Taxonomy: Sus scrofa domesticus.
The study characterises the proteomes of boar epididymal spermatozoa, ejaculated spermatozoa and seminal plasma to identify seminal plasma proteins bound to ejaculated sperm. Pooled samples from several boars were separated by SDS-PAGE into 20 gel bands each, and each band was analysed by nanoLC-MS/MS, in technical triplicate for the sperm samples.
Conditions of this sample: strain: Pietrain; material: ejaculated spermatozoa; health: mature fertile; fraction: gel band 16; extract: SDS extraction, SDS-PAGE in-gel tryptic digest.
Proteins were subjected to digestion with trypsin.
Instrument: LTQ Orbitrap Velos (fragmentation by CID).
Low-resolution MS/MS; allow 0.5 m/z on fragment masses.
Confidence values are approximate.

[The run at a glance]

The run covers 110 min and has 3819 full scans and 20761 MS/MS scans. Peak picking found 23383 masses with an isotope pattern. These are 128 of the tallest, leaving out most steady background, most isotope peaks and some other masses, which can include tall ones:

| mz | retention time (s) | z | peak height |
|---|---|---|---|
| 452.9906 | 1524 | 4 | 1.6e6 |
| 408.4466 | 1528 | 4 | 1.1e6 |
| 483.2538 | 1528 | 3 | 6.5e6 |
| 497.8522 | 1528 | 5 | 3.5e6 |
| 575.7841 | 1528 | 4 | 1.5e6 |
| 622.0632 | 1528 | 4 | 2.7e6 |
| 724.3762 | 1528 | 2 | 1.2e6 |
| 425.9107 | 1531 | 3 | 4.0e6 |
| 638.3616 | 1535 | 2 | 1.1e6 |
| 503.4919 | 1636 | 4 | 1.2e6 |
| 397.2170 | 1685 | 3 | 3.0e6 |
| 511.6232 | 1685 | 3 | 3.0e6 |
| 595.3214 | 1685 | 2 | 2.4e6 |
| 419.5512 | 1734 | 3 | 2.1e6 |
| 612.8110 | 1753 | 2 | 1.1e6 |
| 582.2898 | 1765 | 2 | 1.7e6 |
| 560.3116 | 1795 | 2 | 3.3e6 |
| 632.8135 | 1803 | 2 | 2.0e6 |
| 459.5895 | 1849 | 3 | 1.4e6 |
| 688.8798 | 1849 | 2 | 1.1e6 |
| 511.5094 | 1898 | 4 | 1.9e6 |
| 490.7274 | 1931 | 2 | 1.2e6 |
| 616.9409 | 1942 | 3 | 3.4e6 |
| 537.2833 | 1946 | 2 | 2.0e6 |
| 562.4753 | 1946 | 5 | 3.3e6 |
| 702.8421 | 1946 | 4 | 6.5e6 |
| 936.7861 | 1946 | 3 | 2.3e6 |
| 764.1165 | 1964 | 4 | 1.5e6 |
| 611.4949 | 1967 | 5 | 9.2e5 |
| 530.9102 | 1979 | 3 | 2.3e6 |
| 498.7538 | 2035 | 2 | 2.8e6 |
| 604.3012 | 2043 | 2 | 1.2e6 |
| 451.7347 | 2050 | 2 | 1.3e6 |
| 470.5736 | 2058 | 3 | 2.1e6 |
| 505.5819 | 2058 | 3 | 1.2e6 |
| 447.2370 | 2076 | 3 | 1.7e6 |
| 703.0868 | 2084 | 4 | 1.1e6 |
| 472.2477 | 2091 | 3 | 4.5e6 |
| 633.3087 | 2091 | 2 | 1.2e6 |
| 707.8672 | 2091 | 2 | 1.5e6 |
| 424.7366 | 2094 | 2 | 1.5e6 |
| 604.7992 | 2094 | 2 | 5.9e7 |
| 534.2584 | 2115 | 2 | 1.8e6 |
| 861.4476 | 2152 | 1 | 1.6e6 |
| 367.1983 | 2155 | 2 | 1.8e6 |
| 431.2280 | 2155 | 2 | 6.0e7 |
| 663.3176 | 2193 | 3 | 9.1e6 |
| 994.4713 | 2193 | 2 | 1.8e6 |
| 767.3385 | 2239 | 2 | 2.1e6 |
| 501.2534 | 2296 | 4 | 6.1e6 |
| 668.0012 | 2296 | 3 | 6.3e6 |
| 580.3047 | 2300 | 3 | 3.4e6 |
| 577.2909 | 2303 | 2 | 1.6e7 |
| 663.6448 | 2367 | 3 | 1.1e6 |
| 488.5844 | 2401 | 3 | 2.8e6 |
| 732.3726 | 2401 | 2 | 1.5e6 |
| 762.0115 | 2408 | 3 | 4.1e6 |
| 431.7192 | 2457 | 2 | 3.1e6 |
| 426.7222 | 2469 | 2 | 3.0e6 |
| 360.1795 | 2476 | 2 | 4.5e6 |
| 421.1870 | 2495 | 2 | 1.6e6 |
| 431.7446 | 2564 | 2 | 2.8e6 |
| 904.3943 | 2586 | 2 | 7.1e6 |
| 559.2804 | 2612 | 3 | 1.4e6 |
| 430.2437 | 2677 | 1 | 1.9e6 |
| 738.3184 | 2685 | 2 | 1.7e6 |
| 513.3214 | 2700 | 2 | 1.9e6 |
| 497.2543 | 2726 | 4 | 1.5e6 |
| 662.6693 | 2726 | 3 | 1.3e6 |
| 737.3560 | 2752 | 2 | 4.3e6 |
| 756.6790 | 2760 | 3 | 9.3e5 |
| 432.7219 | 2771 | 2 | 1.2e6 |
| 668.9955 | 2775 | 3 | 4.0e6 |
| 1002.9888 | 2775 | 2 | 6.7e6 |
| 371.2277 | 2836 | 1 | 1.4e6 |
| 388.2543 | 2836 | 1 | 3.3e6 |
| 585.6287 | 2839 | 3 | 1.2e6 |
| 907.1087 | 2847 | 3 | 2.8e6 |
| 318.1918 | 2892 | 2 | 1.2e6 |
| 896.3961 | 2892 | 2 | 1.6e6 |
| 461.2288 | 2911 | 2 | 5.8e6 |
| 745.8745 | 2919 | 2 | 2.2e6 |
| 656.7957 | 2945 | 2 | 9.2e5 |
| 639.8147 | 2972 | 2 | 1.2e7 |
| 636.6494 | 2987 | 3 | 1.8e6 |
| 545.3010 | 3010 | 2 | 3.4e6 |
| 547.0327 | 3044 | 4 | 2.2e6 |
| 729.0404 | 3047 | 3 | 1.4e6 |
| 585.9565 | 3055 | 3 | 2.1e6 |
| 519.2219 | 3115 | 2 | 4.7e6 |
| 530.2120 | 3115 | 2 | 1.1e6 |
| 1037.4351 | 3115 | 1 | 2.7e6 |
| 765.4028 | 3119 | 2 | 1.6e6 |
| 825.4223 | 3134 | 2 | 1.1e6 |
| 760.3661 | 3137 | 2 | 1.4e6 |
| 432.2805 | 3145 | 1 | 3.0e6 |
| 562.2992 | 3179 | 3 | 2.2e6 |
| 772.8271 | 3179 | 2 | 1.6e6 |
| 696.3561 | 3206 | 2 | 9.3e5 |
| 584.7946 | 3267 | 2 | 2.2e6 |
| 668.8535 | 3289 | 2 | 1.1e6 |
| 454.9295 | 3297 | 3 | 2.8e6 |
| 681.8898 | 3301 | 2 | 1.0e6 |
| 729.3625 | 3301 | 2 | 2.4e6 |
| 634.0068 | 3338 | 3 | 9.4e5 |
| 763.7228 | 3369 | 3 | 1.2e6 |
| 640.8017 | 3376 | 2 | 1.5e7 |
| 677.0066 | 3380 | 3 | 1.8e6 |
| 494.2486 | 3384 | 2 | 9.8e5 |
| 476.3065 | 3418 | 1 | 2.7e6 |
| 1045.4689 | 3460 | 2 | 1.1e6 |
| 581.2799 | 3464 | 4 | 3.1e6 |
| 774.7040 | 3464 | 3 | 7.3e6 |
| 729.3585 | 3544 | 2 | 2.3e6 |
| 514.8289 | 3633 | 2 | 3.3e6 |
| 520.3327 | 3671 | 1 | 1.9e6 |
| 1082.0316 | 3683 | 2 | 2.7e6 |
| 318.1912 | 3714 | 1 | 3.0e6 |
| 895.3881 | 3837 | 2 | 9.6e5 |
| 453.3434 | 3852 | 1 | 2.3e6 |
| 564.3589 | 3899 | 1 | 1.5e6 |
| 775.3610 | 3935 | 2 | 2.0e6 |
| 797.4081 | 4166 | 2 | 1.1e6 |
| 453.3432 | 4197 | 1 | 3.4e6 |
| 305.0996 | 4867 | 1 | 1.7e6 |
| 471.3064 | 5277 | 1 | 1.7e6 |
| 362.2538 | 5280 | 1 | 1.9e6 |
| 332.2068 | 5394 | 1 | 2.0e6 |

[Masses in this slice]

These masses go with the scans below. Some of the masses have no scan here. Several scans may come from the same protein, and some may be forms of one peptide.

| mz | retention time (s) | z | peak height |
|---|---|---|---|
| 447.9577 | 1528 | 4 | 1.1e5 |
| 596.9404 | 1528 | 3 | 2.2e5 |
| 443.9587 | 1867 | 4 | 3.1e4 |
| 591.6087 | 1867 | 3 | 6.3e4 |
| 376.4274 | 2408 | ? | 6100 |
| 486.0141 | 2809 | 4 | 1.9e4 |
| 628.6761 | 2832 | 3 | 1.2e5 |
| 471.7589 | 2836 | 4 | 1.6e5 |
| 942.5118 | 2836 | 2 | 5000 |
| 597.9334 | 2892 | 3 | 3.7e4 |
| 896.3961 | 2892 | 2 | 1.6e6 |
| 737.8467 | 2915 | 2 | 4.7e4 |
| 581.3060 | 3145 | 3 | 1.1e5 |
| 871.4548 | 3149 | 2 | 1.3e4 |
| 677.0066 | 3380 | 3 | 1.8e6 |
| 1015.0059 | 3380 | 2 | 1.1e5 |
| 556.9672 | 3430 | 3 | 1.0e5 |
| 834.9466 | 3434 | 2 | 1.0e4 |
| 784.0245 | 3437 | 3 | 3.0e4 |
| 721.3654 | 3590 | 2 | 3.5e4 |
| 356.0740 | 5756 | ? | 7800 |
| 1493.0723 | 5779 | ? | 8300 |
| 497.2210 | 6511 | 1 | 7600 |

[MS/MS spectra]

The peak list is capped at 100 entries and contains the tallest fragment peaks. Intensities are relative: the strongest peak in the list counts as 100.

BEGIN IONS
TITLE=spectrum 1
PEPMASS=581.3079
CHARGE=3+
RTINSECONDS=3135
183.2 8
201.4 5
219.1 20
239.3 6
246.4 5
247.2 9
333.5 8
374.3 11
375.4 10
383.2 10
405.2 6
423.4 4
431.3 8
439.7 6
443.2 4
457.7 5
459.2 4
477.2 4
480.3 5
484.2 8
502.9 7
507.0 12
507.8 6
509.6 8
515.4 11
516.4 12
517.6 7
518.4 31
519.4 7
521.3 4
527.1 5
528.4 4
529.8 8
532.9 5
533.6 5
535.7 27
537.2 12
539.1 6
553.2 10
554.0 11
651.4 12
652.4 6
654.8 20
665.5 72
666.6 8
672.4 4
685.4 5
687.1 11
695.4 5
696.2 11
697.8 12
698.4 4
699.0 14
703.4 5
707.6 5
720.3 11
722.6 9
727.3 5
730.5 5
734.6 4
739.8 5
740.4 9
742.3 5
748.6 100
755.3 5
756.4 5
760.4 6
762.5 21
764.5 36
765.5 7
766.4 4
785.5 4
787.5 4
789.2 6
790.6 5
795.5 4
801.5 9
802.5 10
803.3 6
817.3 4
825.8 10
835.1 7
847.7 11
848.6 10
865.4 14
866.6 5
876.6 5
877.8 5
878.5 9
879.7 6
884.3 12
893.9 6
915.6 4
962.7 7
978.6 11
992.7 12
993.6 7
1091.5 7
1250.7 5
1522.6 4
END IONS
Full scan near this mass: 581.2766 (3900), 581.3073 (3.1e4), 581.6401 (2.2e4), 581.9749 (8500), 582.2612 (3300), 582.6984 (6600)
Best hit: M(+15.99)VTSTDVDIVFSK(+57.02)VK
Conf.: 0.60
Runners-up: M(+15.99)VTSTDVDIVFSKVK(+57.02) [0.10]
From: Tubulin polymerization promoting protein family member 2 (TPPP2, A0A8D0QLY7), if the peptide is right
Fragment matches (first sequence): 246.4 [y2], 247.2 [b2], 333.5 [y5^2], 431.3 [y3], 518.4 [y4], 519.4 [y4 iso1], 651.4 [b6], 652.4 [b6 iso1], 654.8 [y11^2], 665.5 [y5], 666.6 [y5 iso1], 748.6 [y13^2], 764.5 [y6], 765.5 [y6 iso1], 865.4 [b8], 866.6 [b8 iso1], 877.8 [y7], 978.6 [b9], 992.7 [y8], 993.6 [y8 iso1]

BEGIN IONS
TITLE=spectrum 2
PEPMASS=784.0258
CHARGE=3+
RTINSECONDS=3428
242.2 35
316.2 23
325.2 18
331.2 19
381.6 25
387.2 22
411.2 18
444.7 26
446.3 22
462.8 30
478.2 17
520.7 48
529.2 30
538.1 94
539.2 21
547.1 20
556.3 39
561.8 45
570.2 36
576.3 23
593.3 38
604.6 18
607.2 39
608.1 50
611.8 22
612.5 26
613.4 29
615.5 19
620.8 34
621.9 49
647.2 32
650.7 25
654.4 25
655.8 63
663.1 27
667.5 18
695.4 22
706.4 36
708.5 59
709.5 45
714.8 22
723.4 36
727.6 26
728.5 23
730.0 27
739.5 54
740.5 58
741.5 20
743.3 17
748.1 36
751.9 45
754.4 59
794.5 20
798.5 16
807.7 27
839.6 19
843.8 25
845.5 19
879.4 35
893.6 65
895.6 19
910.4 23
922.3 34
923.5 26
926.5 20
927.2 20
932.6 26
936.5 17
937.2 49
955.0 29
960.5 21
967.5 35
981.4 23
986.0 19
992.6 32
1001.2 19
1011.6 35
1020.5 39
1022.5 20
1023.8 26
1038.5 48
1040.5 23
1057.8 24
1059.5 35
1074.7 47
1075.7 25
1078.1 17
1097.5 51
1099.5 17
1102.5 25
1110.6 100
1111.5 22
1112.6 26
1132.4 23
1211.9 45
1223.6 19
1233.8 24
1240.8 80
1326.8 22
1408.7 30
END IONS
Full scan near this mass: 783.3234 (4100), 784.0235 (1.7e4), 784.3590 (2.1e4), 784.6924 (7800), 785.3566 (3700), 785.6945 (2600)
Best hit: DC(+57.02)GIM(+15.99)DGKM(+15.99)VTSTDVDIVFSK
Conf.: 0.99
Runners-up: none in contention
From: Tubulin polymerization promoting protein family member 2 (TPPP2, A0A8D0QLY7)
Fragment matches: 381.6 [y3], 446.3 [b4], 556.3 [y10^2], 570.2 [b10^2], 593.3 [b5 or y5], 620.8 [b11^2], 708.5 [y6 or b6], 714.8 [b13^2], 807.7 [y7], 879.4 [b16^2 or y16^2], 893.6 [b8], 1022.5 [b9-H2O], 1023.8 [y9], 1038.5 [y19^2], 1040.5 [b9], 1102.5 [b20^2], 1110.6 [y10], 1111.5 [y10 iso1], 1211.9 [y11], 1240.8 [b11]

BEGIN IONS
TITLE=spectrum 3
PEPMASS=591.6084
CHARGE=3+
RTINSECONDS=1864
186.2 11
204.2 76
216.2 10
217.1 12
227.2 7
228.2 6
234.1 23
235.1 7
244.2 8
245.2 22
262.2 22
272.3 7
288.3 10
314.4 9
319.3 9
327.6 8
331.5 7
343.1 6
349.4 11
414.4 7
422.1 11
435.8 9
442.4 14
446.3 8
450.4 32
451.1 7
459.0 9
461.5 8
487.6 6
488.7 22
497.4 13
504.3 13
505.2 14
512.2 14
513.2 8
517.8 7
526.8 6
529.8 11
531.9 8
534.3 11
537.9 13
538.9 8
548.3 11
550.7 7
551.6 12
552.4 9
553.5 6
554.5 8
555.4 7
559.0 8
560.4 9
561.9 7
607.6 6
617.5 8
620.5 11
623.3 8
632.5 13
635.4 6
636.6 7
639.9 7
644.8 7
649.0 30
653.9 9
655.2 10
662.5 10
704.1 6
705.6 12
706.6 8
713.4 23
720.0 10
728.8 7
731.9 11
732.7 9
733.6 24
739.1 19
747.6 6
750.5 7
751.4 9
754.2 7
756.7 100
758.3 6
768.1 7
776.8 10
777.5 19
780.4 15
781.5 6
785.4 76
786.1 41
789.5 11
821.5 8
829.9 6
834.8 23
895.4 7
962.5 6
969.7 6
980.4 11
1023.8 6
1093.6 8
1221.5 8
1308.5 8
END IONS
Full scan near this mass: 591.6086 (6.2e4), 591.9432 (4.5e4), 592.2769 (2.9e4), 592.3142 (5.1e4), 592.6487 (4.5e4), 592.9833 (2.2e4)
Best hit: NFSKLC(+57.02)KDC(+57.02)GIMDGK
Conf.: 0.99
Runners-up: none in contention
From: Tubulin polymerization promoting protein family member 2 (TPPP2, A0A8D0QLY7)
Fragment matches: 186.2 [y2-H2O], 204.2 [y2], 234.1 [a2], 244.2 [b2-H2O], 245.2 [b2-NH3], 262.2 [b2], 319.3 [y3], 349.4 [b3], 450.4 [y4], 497.4 [b8^2], 512.2 [y9^2], 620.5 [y6], 649.0 [y11^2], 662.5 [b11^2], 750.5 [b6], 756.7 [y13^2], 780.4 [y7], 781.5 [y7 iso1], 785.4 [b13^2], 829.9 [y14^2], 895.4 [y8]

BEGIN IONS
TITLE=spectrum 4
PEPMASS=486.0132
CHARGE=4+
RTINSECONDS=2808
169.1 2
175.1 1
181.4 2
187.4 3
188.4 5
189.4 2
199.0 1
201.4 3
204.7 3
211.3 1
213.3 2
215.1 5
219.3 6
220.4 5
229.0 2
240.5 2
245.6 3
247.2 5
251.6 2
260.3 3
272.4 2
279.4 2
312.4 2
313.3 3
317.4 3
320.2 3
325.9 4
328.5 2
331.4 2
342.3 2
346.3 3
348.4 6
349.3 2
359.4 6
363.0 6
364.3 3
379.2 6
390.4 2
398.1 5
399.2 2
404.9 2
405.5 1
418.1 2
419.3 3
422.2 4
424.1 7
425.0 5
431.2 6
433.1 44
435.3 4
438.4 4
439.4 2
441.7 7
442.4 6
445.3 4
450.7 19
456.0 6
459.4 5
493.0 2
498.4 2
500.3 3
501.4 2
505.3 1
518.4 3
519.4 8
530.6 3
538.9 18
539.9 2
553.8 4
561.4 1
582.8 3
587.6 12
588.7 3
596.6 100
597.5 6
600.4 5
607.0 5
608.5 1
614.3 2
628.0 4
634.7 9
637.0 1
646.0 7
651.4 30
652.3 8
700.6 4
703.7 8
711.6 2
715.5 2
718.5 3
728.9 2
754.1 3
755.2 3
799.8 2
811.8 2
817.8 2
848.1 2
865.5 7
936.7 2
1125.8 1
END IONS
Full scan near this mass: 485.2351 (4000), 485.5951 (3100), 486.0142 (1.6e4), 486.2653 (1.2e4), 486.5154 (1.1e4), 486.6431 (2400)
Best hit: M(+15.99)VTSTDVDIVFSK(+57.02)VKAK
Conf.: 0.65
Runners-up: M(+15.99)VTSTDVDIVFSKVK(+57.02)AK [0.05]
From: Tubulin polymerization promoting protein family member 2 (TPPP2, A0A8D0QLY7), if the peptide is right
Fragment matches (first sequence): 219.3 [a2], 247.2 [b2], 346.3 [y3], 433.1 [y7^2 or b8^2], 435.3 [b4], 445.3 [y4], 518.4 [b5-H2O], 538.9 [y9^2], 587.6 [y10-H2O^2], 596.6 [y10^2], 646.0 [y11^2], 651.4 [b6], 652.3 [b6 iso1], 703.7 [y12^2], 754.1 [y13^2], 865.5 [b8]

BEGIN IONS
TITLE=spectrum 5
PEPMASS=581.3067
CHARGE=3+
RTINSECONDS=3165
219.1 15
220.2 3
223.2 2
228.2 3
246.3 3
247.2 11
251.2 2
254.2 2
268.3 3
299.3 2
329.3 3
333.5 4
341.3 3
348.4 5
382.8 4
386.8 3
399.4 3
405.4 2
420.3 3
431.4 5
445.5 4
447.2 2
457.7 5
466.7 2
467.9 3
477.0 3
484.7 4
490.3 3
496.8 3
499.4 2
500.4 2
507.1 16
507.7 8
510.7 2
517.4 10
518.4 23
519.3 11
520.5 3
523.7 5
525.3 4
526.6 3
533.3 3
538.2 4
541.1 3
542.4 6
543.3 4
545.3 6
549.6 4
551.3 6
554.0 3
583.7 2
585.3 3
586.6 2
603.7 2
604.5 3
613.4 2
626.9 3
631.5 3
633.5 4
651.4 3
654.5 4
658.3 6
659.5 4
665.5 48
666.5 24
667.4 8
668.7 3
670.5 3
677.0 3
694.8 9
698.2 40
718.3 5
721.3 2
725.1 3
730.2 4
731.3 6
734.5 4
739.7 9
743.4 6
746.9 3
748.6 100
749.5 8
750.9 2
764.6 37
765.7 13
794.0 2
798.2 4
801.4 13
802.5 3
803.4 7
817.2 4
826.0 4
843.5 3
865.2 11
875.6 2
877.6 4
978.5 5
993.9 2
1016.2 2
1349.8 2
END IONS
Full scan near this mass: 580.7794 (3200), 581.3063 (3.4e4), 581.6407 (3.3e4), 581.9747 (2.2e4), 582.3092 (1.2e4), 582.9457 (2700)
Best hit: M(+15.99)VTSTDVDIVFSK(+57.02)VK
Conf.: 0.90
Runners-up: none in contention
From: Tubulin polymerization promoting protein family member 2 (TPPP2, A0A8D0QLY7)
Fragment matches: 219.1 [a2], 228.2 [y2-H2O], 246.3 [y2], 247.2 [b2], 431.4 [y3], 496.8 [y8^2], 518.4 [y4], 651.4 [b6], 654.5 [y11^2], 665.5 [y5], 666.5 [y5 iso1], 698.2 [y12^2], 739.7 [y13-H2O^2 or b13-H2O^2], 748.6 [y13^2], 764.6 [y6], 765.7 [y6 iso1], 877.6 [y7], 978.5 [b9]

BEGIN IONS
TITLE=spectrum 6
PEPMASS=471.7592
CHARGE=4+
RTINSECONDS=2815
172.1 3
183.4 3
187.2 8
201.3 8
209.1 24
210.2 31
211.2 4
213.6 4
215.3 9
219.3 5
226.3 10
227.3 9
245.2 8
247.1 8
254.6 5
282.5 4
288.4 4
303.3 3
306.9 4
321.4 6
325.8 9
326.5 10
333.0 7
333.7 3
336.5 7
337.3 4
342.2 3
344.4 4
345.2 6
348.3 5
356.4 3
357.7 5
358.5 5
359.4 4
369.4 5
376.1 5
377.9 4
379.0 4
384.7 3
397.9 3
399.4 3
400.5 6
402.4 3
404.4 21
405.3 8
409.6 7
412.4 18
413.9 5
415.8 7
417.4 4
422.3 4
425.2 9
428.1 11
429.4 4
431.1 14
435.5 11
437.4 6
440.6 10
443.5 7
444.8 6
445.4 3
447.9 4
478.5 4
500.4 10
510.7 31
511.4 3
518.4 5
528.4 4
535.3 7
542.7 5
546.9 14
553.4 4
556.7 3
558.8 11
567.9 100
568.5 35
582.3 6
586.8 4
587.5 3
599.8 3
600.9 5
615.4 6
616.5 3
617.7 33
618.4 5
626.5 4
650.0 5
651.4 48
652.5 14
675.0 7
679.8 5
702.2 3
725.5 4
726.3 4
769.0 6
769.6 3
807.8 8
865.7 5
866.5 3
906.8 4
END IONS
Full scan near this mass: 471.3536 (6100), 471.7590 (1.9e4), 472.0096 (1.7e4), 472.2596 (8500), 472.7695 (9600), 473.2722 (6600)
Against scan 5, this peptide measures about 142.11 Da heavier. The peaks in common include scan 5's b6. Moved by the same mass, divided by the ion's charge: scan 5's y5 to 807.8 (y7 here), y6 to 906.8 (y8 here), y8^2 to 567.9 (y10^2 here).
Best hit: M(+15.99)VTSTDVDIVFSKVKAK
Conf.: 0.99
Runners-up: none in contention
From: Tubulin polymerization promoting protein family member 2 (TPPP2, A0A8D0QLY7)
Fragment matches: 201.3 [y2-NH3], 326.5 [b6^2], 348.3 [b3], 404.4 [y7^2], 435.5 [b4], 510.7 [y9^2], 546.9 [y15^3], 567.9 [y10^2], 617.7 [y11^2], 651.4 [b6], 652.5 [b6 iso1], 807.8 [y7], 865.7 [b8], 866.5 [b8 iso1], 906.8 [y8]

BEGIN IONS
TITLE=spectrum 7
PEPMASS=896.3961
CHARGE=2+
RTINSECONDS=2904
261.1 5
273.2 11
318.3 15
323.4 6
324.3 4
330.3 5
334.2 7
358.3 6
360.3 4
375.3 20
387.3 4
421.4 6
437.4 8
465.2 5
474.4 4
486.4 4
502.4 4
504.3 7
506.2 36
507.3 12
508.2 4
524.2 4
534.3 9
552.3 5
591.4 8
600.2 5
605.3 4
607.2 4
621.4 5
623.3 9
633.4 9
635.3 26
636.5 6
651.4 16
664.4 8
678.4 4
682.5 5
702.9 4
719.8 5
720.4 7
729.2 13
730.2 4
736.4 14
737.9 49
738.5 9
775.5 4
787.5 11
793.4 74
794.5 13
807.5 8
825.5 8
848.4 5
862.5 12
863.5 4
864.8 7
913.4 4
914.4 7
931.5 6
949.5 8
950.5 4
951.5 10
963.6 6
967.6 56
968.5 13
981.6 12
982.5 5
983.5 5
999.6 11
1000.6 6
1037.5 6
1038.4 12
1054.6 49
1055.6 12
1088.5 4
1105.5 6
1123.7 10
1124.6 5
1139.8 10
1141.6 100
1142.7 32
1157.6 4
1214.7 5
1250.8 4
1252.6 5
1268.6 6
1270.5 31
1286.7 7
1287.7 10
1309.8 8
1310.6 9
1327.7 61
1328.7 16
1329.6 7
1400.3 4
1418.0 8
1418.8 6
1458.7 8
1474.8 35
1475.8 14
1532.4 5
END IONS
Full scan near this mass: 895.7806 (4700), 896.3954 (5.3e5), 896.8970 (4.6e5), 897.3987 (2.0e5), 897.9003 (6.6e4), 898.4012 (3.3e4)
Best hit: FAVFGESSSSGTEMNNK
Conf.: 0.99
Runners-up: none in contention
From: Tubulin polymerization promoting protein family member 2 (TPPP2, A0A8D0QLY7)
Fragment matches: 261.1 [y2], 318.3 [b3], 358.3 [y3-NH3], 375.3 [y3], 437.4 [a4], 465.2 [b4], 504.3 [b5-H2O], 506.2 [y4], 507.3 [y4 iso1], 633.4 [b6-H2O], 635.3 [y5], 636.5 [y5 iso1], 651.4 [b6], 664.4 [y13^2], 720.4 [b7-H2O], 736.4 [y6], 737.9 [y14^2], 738.5 [b7], 775.5 [y7-H2O], 787.5 [y15^2], 793.4 [y7], 794.5 [y7 iso1], 807.5 [b8-H2O], 825.5 [b8], 862.5 [y8-H2O], 949.5 [y9-H2O], 967.6 [y9], 968.5 [y9 iso1], 999.6 [b10], 1000.6 [b10 iso1], 1037.5 [y10-NH3], 1038.4 [b11-H2O], 1054.6 [y10], 1055.6 [y10 iso1], 1141.6 [y11], 1142.7 [y11 iso1], 1157.6 [b12], 1252.6 [y12-H2O], 1268.6 [b13-H2O], 1270.5 [y12], 1286.7 [b13], 1310.6 [y13-NH3], 1327.7 [y13], 1328.7 [y13 iso1], 1474.8 [y14], 1475.8 [y14 iso1]

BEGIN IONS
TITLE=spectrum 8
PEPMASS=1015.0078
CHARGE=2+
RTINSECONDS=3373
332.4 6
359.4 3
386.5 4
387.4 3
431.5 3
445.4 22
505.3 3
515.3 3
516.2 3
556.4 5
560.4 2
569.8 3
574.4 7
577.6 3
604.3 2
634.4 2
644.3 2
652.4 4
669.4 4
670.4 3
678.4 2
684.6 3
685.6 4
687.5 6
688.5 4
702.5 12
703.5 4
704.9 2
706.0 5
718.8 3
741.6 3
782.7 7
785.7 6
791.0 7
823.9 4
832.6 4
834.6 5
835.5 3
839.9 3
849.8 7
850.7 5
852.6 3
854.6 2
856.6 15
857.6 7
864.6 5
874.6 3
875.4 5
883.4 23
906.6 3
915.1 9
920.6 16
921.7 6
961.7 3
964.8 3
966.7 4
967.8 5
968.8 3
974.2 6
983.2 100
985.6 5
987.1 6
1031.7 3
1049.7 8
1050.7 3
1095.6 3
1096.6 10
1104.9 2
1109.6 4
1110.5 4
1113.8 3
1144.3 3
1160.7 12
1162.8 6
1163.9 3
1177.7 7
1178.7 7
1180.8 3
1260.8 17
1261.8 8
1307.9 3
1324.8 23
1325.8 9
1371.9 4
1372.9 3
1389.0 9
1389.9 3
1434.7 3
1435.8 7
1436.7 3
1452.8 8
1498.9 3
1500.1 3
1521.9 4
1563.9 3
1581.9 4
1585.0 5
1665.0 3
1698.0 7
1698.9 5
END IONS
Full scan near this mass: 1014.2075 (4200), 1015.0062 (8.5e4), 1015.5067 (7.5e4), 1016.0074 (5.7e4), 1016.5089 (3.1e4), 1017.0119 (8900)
Best hit: TVTFQQFQEAM(+15.99)KELGQK
Conf.: 0.99
Runners-up: none in contention
From: Tubulin polymerization promoting protein family member 2 (TPPP2, A0A8D0QLY7)
Fragment matches: 332.4 [y3], 445.4 [y4], 556.4 [y5-H2O], 560.4 [b5-NH3], 574.4 [y5], 577.6 [b5], 687.5 [b6-H2O], 702.5 [y6], 703.5 [y6 iso1], 832.6 [y7-NH3], 834.6 [b7-H2O], 852.6 [b7], 864.6 [y14^2], 915.1 [y15^2], 920.6 [y8], 921.7 [y8 iso1], 1031.7 [y9-H2O], 1049.7 [y9], 1050.7 [y9 iso1], 1109.6 [b9], 1160.7 [y10-NH3], 1177.7 [y10], 1178.7 [y10 iso1], 1180.8 [b10], 1324.8 [y11], 1325.8 [y11 iso1], 1435.8 [y12-NH3], 1436.7 [y12-NH3 iso1], 1452.8 [y12], 1563.9 [y13-NH3], 1585.0 [b13], 1698.0 [b14], 1698.9 [b14 iso1]

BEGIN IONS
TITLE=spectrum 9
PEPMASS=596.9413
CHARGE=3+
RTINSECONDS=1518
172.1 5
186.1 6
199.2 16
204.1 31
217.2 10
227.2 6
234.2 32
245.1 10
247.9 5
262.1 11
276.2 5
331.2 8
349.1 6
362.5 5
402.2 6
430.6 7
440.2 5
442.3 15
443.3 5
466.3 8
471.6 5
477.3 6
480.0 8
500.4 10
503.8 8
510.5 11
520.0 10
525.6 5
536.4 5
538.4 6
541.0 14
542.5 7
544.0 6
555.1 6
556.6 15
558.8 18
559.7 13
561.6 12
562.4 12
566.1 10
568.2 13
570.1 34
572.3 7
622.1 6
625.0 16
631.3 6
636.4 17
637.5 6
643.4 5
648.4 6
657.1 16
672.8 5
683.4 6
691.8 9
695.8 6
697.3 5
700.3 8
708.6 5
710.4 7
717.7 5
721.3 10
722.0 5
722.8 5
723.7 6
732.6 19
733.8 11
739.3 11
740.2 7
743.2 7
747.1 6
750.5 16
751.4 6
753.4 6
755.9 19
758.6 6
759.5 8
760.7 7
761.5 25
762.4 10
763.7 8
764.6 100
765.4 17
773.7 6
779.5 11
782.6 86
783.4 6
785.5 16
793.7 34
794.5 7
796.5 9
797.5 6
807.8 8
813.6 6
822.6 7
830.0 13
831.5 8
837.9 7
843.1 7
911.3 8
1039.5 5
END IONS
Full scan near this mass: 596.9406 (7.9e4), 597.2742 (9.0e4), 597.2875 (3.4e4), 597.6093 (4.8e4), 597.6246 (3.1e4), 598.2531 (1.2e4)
Relative to scan 3, this peptide measures about 16.00 Da heavier. Shared peaks include that scan's b2, b3, b6 and y2. Shifted by that mass, divided by the ion's charge: that scan's b13^2 to 793.7, y4 to 466.3, y6 to 636.4, y7 to 796.5, y8 to 911.3.
Best hit: NFSKLC(+57.02)KDC(+57.02)GIM(+15.99)DGK
Conf.: 0.99
Runners-up: none in contention
From: Tubulin polymerization promoting protein family member 2 (TPPP2, A0A8D0QLY7)
Fragment matches: 204.1 [y2], 234.2 [a2], 245.1 [b2-NH3], 262.1 [b2], 331.2 [b3-H2O], 349.1 [b3], 442.3 [b11^3], 466.3 [y4], 477.3 [b4], 636.4 [y6], 637.5 [y6 iso1], 657.1 [y11^2], 750.5 [b6], 751.4 [b6 iso1], 764.6 [y13^2], 793.7 [b13^2], 796.5 [y7], 797.5 [y7 iso1], 911.3 [y8], 1039.5 [y9]

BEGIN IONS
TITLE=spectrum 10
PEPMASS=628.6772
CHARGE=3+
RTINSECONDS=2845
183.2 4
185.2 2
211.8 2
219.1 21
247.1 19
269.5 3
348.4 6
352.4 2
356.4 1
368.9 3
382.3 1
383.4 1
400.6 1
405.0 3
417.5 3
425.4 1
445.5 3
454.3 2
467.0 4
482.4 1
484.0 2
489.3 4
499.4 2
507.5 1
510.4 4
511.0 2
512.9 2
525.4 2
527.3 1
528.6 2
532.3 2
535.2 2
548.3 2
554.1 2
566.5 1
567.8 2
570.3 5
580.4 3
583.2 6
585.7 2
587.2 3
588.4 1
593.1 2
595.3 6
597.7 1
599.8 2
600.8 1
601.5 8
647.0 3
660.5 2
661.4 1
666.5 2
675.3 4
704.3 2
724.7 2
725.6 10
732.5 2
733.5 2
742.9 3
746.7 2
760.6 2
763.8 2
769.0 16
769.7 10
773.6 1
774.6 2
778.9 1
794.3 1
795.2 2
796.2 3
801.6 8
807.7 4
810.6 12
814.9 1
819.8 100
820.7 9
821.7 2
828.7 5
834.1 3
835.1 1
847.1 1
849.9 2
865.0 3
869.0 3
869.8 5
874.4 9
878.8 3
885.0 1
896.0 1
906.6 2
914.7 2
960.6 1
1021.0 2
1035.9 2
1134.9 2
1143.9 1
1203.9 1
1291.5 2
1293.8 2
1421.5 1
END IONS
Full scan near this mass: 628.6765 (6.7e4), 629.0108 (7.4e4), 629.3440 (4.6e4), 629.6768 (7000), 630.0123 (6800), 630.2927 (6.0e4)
Relative to scan 5, this peptide measures about 142.11 Da heavier. Recurring here: that scan's b2. Moved by the same mass, divided by the ion's charge: that scan's y4 to 660.5 (y6 here), y5 to 807.7 (y7 here), y11^2 to 725.6 (y13^2 here), y12^2 to 769.0 (y14^2 here), y13^2 to 819.8 (y15^2 here).
Best hit: M(+15.99)VTSTDVDIVFSKVKAK
Conf.: 0.99
Runners-up: none in contention
From: Tubulin polymerization promoting protein family member 2 (TPPP2, A0A8D0QLY7)
Fragment matches: 219.1 [a2], 247.1 [b2], 348.4 [b3], 445.5 [y4], 660.5 [y6], 675.3 [y12^2], 725.6 [y13^2], 769.0 [y14^2], 807.7 [y7], 810.6 [y15-H2O^2], 819.8 [y15^2], 834.1 [b15^2], 1134.9 [y10]

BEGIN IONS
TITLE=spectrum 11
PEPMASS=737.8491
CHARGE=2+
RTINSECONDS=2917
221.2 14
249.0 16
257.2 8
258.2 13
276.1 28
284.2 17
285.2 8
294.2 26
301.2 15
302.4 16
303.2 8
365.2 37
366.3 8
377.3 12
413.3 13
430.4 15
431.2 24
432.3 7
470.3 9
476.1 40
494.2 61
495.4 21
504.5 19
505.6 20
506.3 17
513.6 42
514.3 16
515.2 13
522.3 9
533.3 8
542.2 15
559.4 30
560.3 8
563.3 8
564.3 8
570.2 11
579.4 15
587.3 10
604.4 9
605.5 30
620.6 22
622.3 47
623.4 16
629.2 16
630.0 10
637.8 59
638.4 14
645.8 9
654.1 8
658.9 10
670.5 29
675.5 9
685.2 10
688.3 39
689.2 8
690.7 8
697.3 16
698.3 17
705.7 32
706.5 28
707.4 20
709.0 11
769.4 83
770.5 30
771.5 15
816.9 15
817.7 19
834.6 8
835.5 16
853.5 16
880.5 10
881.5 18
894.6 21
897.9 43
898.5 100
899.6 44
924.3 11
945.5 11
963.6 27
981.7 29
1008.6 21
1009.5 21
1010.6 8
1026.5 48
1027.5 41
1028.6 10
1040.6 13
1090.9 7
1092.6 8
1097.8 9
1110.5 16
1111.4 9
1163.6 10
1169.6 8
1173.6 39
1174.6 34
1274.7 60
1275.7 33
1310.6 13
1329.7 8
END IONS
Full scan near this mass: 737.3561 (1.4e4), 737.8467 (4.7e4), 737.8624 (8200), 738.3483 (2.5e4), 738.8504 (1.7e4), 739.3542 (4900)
Compared with scan 8, the neutral mass is about 554.32 Da lighter. Shifted by that mass, divided by the ion's charge: that scan's y12 to 898.5 (y7 here), y14^2 to 587.3 (y9^2 here), y15^2 to 637.8 (y10^2 here).
Best hit: TVTFQQ(+0.98)FQEAM(+15.99)K
Conf.: 0.98
Runners-up: none in contention
From: Tubulin polymerization promoting protein family member 2 (TPPP2, A0A8D0QLY7)
Fragment matches: 276.1 [y2-H2O], 284.2 [b3-H2O], 294.2 [y2], 365.2 [y3], 366.3 [y3 iso1], 431.2 [b4-H2O], 494.2 [y4], 495.4 [y4 iso1], 587.3 [y9^2], 604.4 [y5-H2O], 622.3 [y5], 623.4 [y5 iso1], 637.8 [y10^2], 706.5 [b6], 769.4 [y6], 770.5 [y6 iso1], 835.5 [b7-H2O], 853.5 [b7], 880.5 [y7-H2O], 898.5 [y7], 899.6 [y7 iso1], 963.6 [b8-H2O], 1026.5 [y8], 1092.6 [b9-H2O], 1110.5 [b9], 1111.4 [b9 iso1], 1163.6 [b10-H2O], 1173.6 [y9], 1174.6 [y9 iso1], 1274.7 [y10], 1275.7 [y10 iso1], 1310.6 [b11-H2O]

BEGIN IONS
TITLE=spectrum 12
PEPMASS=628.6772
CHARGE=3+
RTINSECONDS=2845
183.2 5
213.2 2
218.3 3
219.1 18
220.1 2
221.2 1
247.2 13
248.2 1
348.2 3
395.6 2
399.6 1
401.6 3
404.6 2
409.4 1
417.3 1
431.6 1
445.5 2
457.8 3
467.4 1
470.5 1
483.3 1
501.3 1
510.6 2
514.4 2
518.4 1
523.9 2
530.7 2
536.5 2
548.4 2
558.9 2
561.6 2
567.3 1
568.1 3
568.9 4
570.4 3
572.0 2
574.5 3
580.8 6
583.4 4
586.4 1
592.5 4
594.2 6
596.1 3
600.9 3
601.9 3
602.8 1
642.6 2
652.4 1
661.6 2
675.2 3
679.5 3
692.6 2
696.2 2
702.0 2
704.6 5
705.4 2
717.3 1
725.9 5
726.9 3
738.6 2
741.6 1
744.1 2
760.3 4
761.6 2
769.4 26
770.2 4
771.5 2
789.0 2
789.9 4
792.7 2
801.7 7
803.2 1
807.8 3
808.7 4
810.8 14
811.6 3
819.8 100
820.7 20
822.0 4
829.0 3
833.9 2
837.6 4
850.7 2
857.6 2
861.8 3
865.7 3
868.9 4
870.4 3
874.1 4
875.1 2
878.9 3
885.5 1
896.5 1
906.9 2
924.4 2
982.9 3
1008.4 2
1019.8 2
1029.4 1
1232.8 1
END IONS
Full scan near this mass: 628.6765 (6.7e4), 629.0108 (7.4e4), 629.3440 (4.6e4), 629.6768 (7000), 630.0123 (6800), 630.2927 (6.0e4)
The same precursor as scan 10 and at about the same time. The peaks in common include scan 10's b2, b3, y14^2 and y15^2.
Best hit: M(+15.99)VTSTDVDIVFSKVKAK
Conf.: 0.95
Runners-up: none in contention
From: Tubulin polymerization promoting protein family member 2 (TPPP2, A0A8D0QLY7)
Fragment matches: 219.1 [a2], 247.2 [b2], 348.2 [b3], 568.1 [y10^2], 769.4 [y14^2], 810.8 [y15-H2O^2 or y15-NH3^2], 819.8 [y15^2], 1019.8 [y9]

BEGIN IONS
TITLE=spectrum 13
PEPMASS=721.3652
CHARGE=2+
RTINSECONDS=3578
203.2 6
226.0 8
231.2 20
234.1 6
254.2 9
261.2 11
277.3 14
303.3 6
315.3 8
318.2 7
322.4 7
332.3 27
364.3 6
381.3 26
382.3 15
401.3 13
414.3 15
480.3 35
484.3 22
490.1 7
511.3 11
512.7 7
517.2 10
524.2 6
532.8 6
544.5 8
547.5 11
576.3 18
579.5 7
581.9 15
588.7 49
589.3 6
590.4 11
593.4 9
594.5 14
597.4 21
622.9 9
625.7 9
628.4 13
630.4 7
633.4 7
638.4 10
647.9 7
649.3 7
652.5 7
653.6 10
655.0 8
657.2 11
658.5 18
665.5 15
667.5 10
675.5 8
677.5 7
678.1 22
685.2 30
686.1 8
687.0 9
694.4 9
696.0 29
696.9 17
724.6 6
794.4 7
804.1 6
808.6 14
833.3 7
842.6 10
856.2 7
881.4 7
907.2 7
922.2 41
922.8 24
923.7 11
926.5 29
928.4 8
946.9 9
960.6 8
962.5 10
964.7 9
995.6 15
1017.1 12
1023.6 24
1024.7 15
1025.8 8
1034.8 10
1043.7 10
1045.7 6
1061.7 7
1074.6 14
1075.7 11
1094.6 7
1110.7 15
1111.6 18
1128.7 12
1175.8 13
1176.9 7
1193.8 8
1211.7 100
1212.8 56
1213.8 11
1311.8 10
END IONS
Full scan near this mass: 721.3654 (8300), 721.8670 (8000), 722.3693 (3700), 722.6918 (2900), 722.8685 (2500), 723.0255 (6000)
Relative to scan 2, this peptide measures about 908.34 Da lighter. Recurring here: scan 2's y3, y9, y10 and y11. Moved by the same mass: scan 2's b11 to 332.3 (b3 here).
Best hit: MVTSTDVDIVFSK
Conf.: 0.99
Runners-up: none in contention
From: Tubulin polymerization promoting protein family member 2 (TPPP2, A0A8D0QLY7)
Fragment matches: 203.2 [a2], 231.2 [b2], 234.1 [y2], 315.3 [b3-NH3], 332.3 [b3], 364.3 [y3-NH3], 381.3 [y3], 401.3 [b4-H2O], 480.3 [y4], 593.4 [y5], 962.5 [b9], 1023.6 [y9], 1024.7 [y9 iso1], 1043.7 [b10-H2O], 1061.7 [b10], 1110.7 [y10], 1193.8 [y11-H2O], 1211.7 [y11], 1212.8 [y11 iso1]

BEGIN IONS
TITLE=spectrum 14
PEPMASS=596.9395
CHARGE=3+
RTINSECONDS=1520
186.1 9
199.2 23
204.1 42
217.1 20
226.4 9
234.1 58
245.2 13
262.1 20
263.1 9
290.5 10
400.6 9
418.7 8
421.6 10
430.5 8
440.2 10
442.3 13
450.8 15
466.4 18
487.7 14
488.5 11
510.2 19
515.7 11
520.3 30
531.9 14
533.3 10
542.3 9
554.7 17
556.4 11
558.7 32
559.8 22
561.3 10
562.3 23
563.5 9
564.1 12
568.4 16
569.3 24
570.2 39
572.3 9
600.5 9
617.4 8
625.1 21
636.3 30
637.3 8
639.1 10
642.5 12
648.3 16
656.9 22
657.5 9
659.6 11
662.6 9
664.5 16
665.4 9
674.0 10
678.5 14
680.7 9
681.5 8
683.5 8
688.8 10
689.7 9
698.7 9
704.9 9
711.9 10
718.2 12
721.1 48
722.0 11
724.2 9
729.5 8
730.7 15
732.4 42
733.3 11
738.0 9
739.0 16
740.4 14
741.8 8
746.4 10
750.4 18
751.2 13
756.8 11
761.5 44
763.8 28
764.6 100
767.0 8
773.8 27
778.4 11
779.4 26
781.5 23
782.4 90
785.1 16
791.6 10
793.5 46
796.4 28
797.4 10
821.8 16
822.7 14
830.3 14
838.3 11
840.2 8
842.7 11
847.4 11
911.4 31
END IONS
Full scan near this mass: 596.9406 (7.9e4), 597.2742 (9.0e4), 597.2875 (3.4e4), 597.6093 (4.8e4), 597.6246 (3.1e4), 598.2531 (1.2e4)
Same precursor as scan 9 and at about the same time. The peaks in common include that scan's b13^2, y2, y4, y6, y7, y8, y11^2 and y13^2.
Best hit: NFSKLC(+57.02)KDC(+57.02)GIM(+15.99)DGK
Conf.: 0.99
Runners-up: none in contention
From: Tubulin polymerization promoting protein family member 2 (TPPP2, A0A8D0QLY7)
Fragment matches: 204.1 [y2], 234.1 [a2], 262.1 [b2], 466.4 [y4], 520.3 [y9^2], 600.5 [y10^2], 636.3 [y6], 637.3 [y6 iso1], 656.9 [y11^2], 662.6 [b11^2], 721.1 [y12^2], 732.4 [b6-H2O], 733.3 [b6-H2O iso1], 750.4 [b6], 764.6 [y13^2], 793.5 [b13^2], 796.4 [y7], 797.4 [y7 iso1], 911.4 [y8]

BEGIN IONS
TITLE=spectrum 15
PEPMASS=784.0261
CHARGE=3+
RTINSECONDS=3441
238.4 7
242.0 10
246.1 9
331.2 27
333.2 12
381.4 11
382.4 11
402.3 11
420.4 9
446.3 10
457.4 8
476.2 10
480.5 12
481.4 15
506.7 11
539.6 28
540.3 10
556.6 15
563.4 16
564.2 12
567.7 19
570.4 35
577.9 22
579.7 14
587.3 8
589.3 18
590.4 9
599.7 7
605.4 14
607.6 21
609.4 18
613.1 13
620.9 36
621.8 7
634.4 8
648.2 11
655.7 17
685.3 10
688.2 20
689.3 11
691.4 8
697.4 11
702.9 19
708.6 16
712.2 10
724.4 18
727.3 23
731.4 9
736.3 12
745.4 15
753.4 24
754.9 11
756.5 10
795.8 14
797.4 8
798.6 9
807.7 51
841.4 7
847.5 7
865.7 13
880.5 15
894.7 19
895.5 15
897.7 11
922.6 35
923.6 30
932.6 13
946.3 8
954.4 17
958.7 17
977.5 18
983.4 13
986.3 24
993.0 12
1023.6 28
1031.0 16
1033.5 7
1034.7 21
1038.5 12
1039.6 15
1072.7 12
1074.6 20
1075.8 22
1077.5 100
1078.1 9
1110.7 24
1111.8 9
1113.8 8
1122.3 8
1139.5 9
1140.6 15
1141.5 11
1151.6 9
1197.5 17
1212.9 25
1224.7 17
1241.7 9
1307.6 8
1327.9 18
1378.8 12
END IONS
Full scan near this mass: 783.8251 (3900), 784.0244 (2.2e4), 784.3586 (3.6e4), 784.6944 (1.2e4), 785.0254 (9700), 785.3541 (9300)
Same precursor as scan 2 and at about the same time. A modification may sit on another residue here, which would move the fragments between the two sites. Recurring here: that scan's b4, b10^2, b11^2, y3, y7, y9 and y10.
Best hit: DC(+57.02)GIM(+31.99)DGKMVTSTDVDIVFSK
Conf.: 0.65
Runners-up: DC(+57.02)GIMDGKM(+31.99)VTSTDVDIVFSK [0.20]
From: Tubulin polymerization promoting protein family member 2 (TPPP2, A0A8D0QLY7)
Fragment matches (first sequence): 333.2 [b3], 381.4 [y3], 446.3 [b4], 480.5 [y4], 570.4 [b10^2], 620.9 [b11^2], 691.4 [y6-NH3], 708.6 [y6], 724.4 [b6], 807.7 [y7], 922.6 [y8], 1023.6 [y9], 1110.7 [y10], 1111.8 [y10 iso1], 1139.5 [b10]

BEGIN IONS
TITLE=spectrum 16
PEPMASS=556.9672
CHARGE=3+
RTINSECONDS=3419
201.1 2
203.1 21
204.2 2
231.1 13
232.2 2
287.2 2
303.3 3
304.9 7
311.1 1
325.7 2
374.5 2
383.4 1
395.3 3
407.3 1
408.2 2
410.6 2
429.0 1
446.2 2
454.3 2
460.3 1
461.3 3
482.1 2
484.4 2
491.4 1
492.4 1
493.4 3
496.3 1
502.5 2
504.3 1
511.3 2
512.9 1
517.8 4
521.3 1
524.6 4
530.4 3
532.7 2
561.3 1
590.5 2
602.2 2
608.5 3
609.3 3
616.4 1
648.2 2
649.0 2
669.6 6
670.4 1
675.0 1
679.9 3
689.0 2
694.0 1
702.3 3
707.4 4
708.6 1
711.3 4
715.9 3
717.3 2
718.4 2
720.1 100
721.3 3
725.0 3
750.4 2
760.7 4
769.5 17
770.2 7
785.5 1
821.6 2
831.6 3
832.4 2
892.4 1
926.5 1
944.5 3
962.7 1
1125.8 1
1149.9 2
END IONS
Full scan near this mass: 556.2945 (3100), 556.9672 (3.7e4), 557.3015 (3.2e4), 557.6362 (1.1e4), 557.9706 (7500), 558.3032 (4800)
Relative to scan 13, the neutral mass is about 227.16 Da heavier. Shared peaks include scan 13's b2. Moved by the same mass: scan 13's y2 to 461.3 (y4 here), y3 to 608.5 (y5 here), y4 to 707.4 (y6 here).
Best hit: MVTSTDVDIVFSKVK
Conf.: 0.99
Runners-up: none in contention
From: Tubulin polymerization promoting protein family member 2 (TPPP2, A0A8D0QLY7)
Fragment matches: 203.1 [a2], 231.1 [b2], 304.9 [y5^2], 461.3 [y4], 517.8 [y9^2], 608.5 [y5], 669.6 [y12^2], 707.4 [y6], 720.1 [y13^2], 769.5 [y14^2]

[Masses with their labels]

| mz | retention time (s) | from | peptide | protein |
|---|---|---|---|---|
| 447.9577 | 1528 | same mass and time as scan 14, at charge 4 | NFSKLC(+57.02)KDC(+57.02)GIM(+15.99)DGK | TPPP2 |
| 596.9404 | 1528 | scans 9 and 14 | NFSKLC(+57.02)KDC(+57.02)GIM(+15.99)DGK | TPPP2 |
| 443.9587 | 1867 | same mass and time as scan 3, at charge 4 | NFSKLC(+57.02)KDC(+57.02)GIMDGK | TPPP2 |
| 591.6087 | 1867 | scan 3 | NFSKLC(+57.02)KDC(+57.02)GIMDGK | TPPP2 |
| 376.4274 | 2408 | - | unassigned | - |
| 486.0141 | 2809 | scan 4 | M(+15.99)VTSTDVDIVFSK(+57.02)VKAK (uncertain) | TPPP2, if the peptide is right |
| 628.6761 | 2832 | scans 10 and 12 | M(+15.99)VTSTDVDIVFSKVKAK | TPPP2 |
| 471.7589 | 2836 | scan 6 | M(+15.99)VTSTDVDIVFSKVKAK | TPPP2 |
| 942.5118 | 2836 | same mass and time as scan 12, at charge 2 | M(+15.99)VTSTDVDIVFSKVKAK | TPPP2 |
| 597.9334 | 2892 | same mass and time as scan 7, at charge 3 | FAVFGESSSSGTEMNNK | TPPP2 |
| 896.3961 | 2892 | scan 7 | FAVFGESSSSGTEMNNK | TPPP2 |
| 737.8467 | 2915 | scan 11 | TVTFQQ(+0.98)FQEAM(+15.99)K | TPPP2 |
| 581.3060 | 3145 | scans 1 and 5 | M(+15.99)VTSTDVDIVFSK(+57.02)VK | TPPP2 |
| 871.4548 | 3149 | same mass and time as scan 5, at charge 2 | M(+15.99)VTSTDVDIVFSK(+57.02)VK | TPPP2 |
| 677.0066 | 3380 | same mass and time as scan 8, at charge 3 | TVTFQQFQEAM(+15.99)KELGQK | TPPP2 |
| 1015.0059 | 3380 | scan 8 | TVTFQQFQEAM(+15.99)KELGQK | TPPP2 |
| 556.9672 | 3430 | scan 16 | MVTSTDVDIVFSKVK | TPPP2 |
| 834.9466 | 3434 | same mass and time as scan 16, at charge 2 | MVTSTDVDIVFSKVK | TPPP2 |
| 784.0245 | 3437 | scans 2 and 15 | DC(+57.02)GIM(+15.99)DGKM(+15.99)VTSTDVDIVFSK | TPPP2 |
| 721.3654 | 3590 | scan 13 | MVTSTDVDIVFSK | TPPP2 |
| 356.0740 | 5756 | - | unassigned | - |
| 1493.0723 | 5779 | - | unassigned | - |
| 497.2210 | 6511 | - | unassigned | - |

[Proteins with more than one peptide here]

- Scans 2, 3, 5, 6, 7, 8, 9, 10, 11, 12, 13, 14, 15 and 16: 8 peptides of Tubulin polymerization promoting protein family member 2 (TPPP2, A0A8D0QLY7). These scans cover residues 12-60 and 64-80 of its 171 residues. Scans 1 and 4 may belong here too.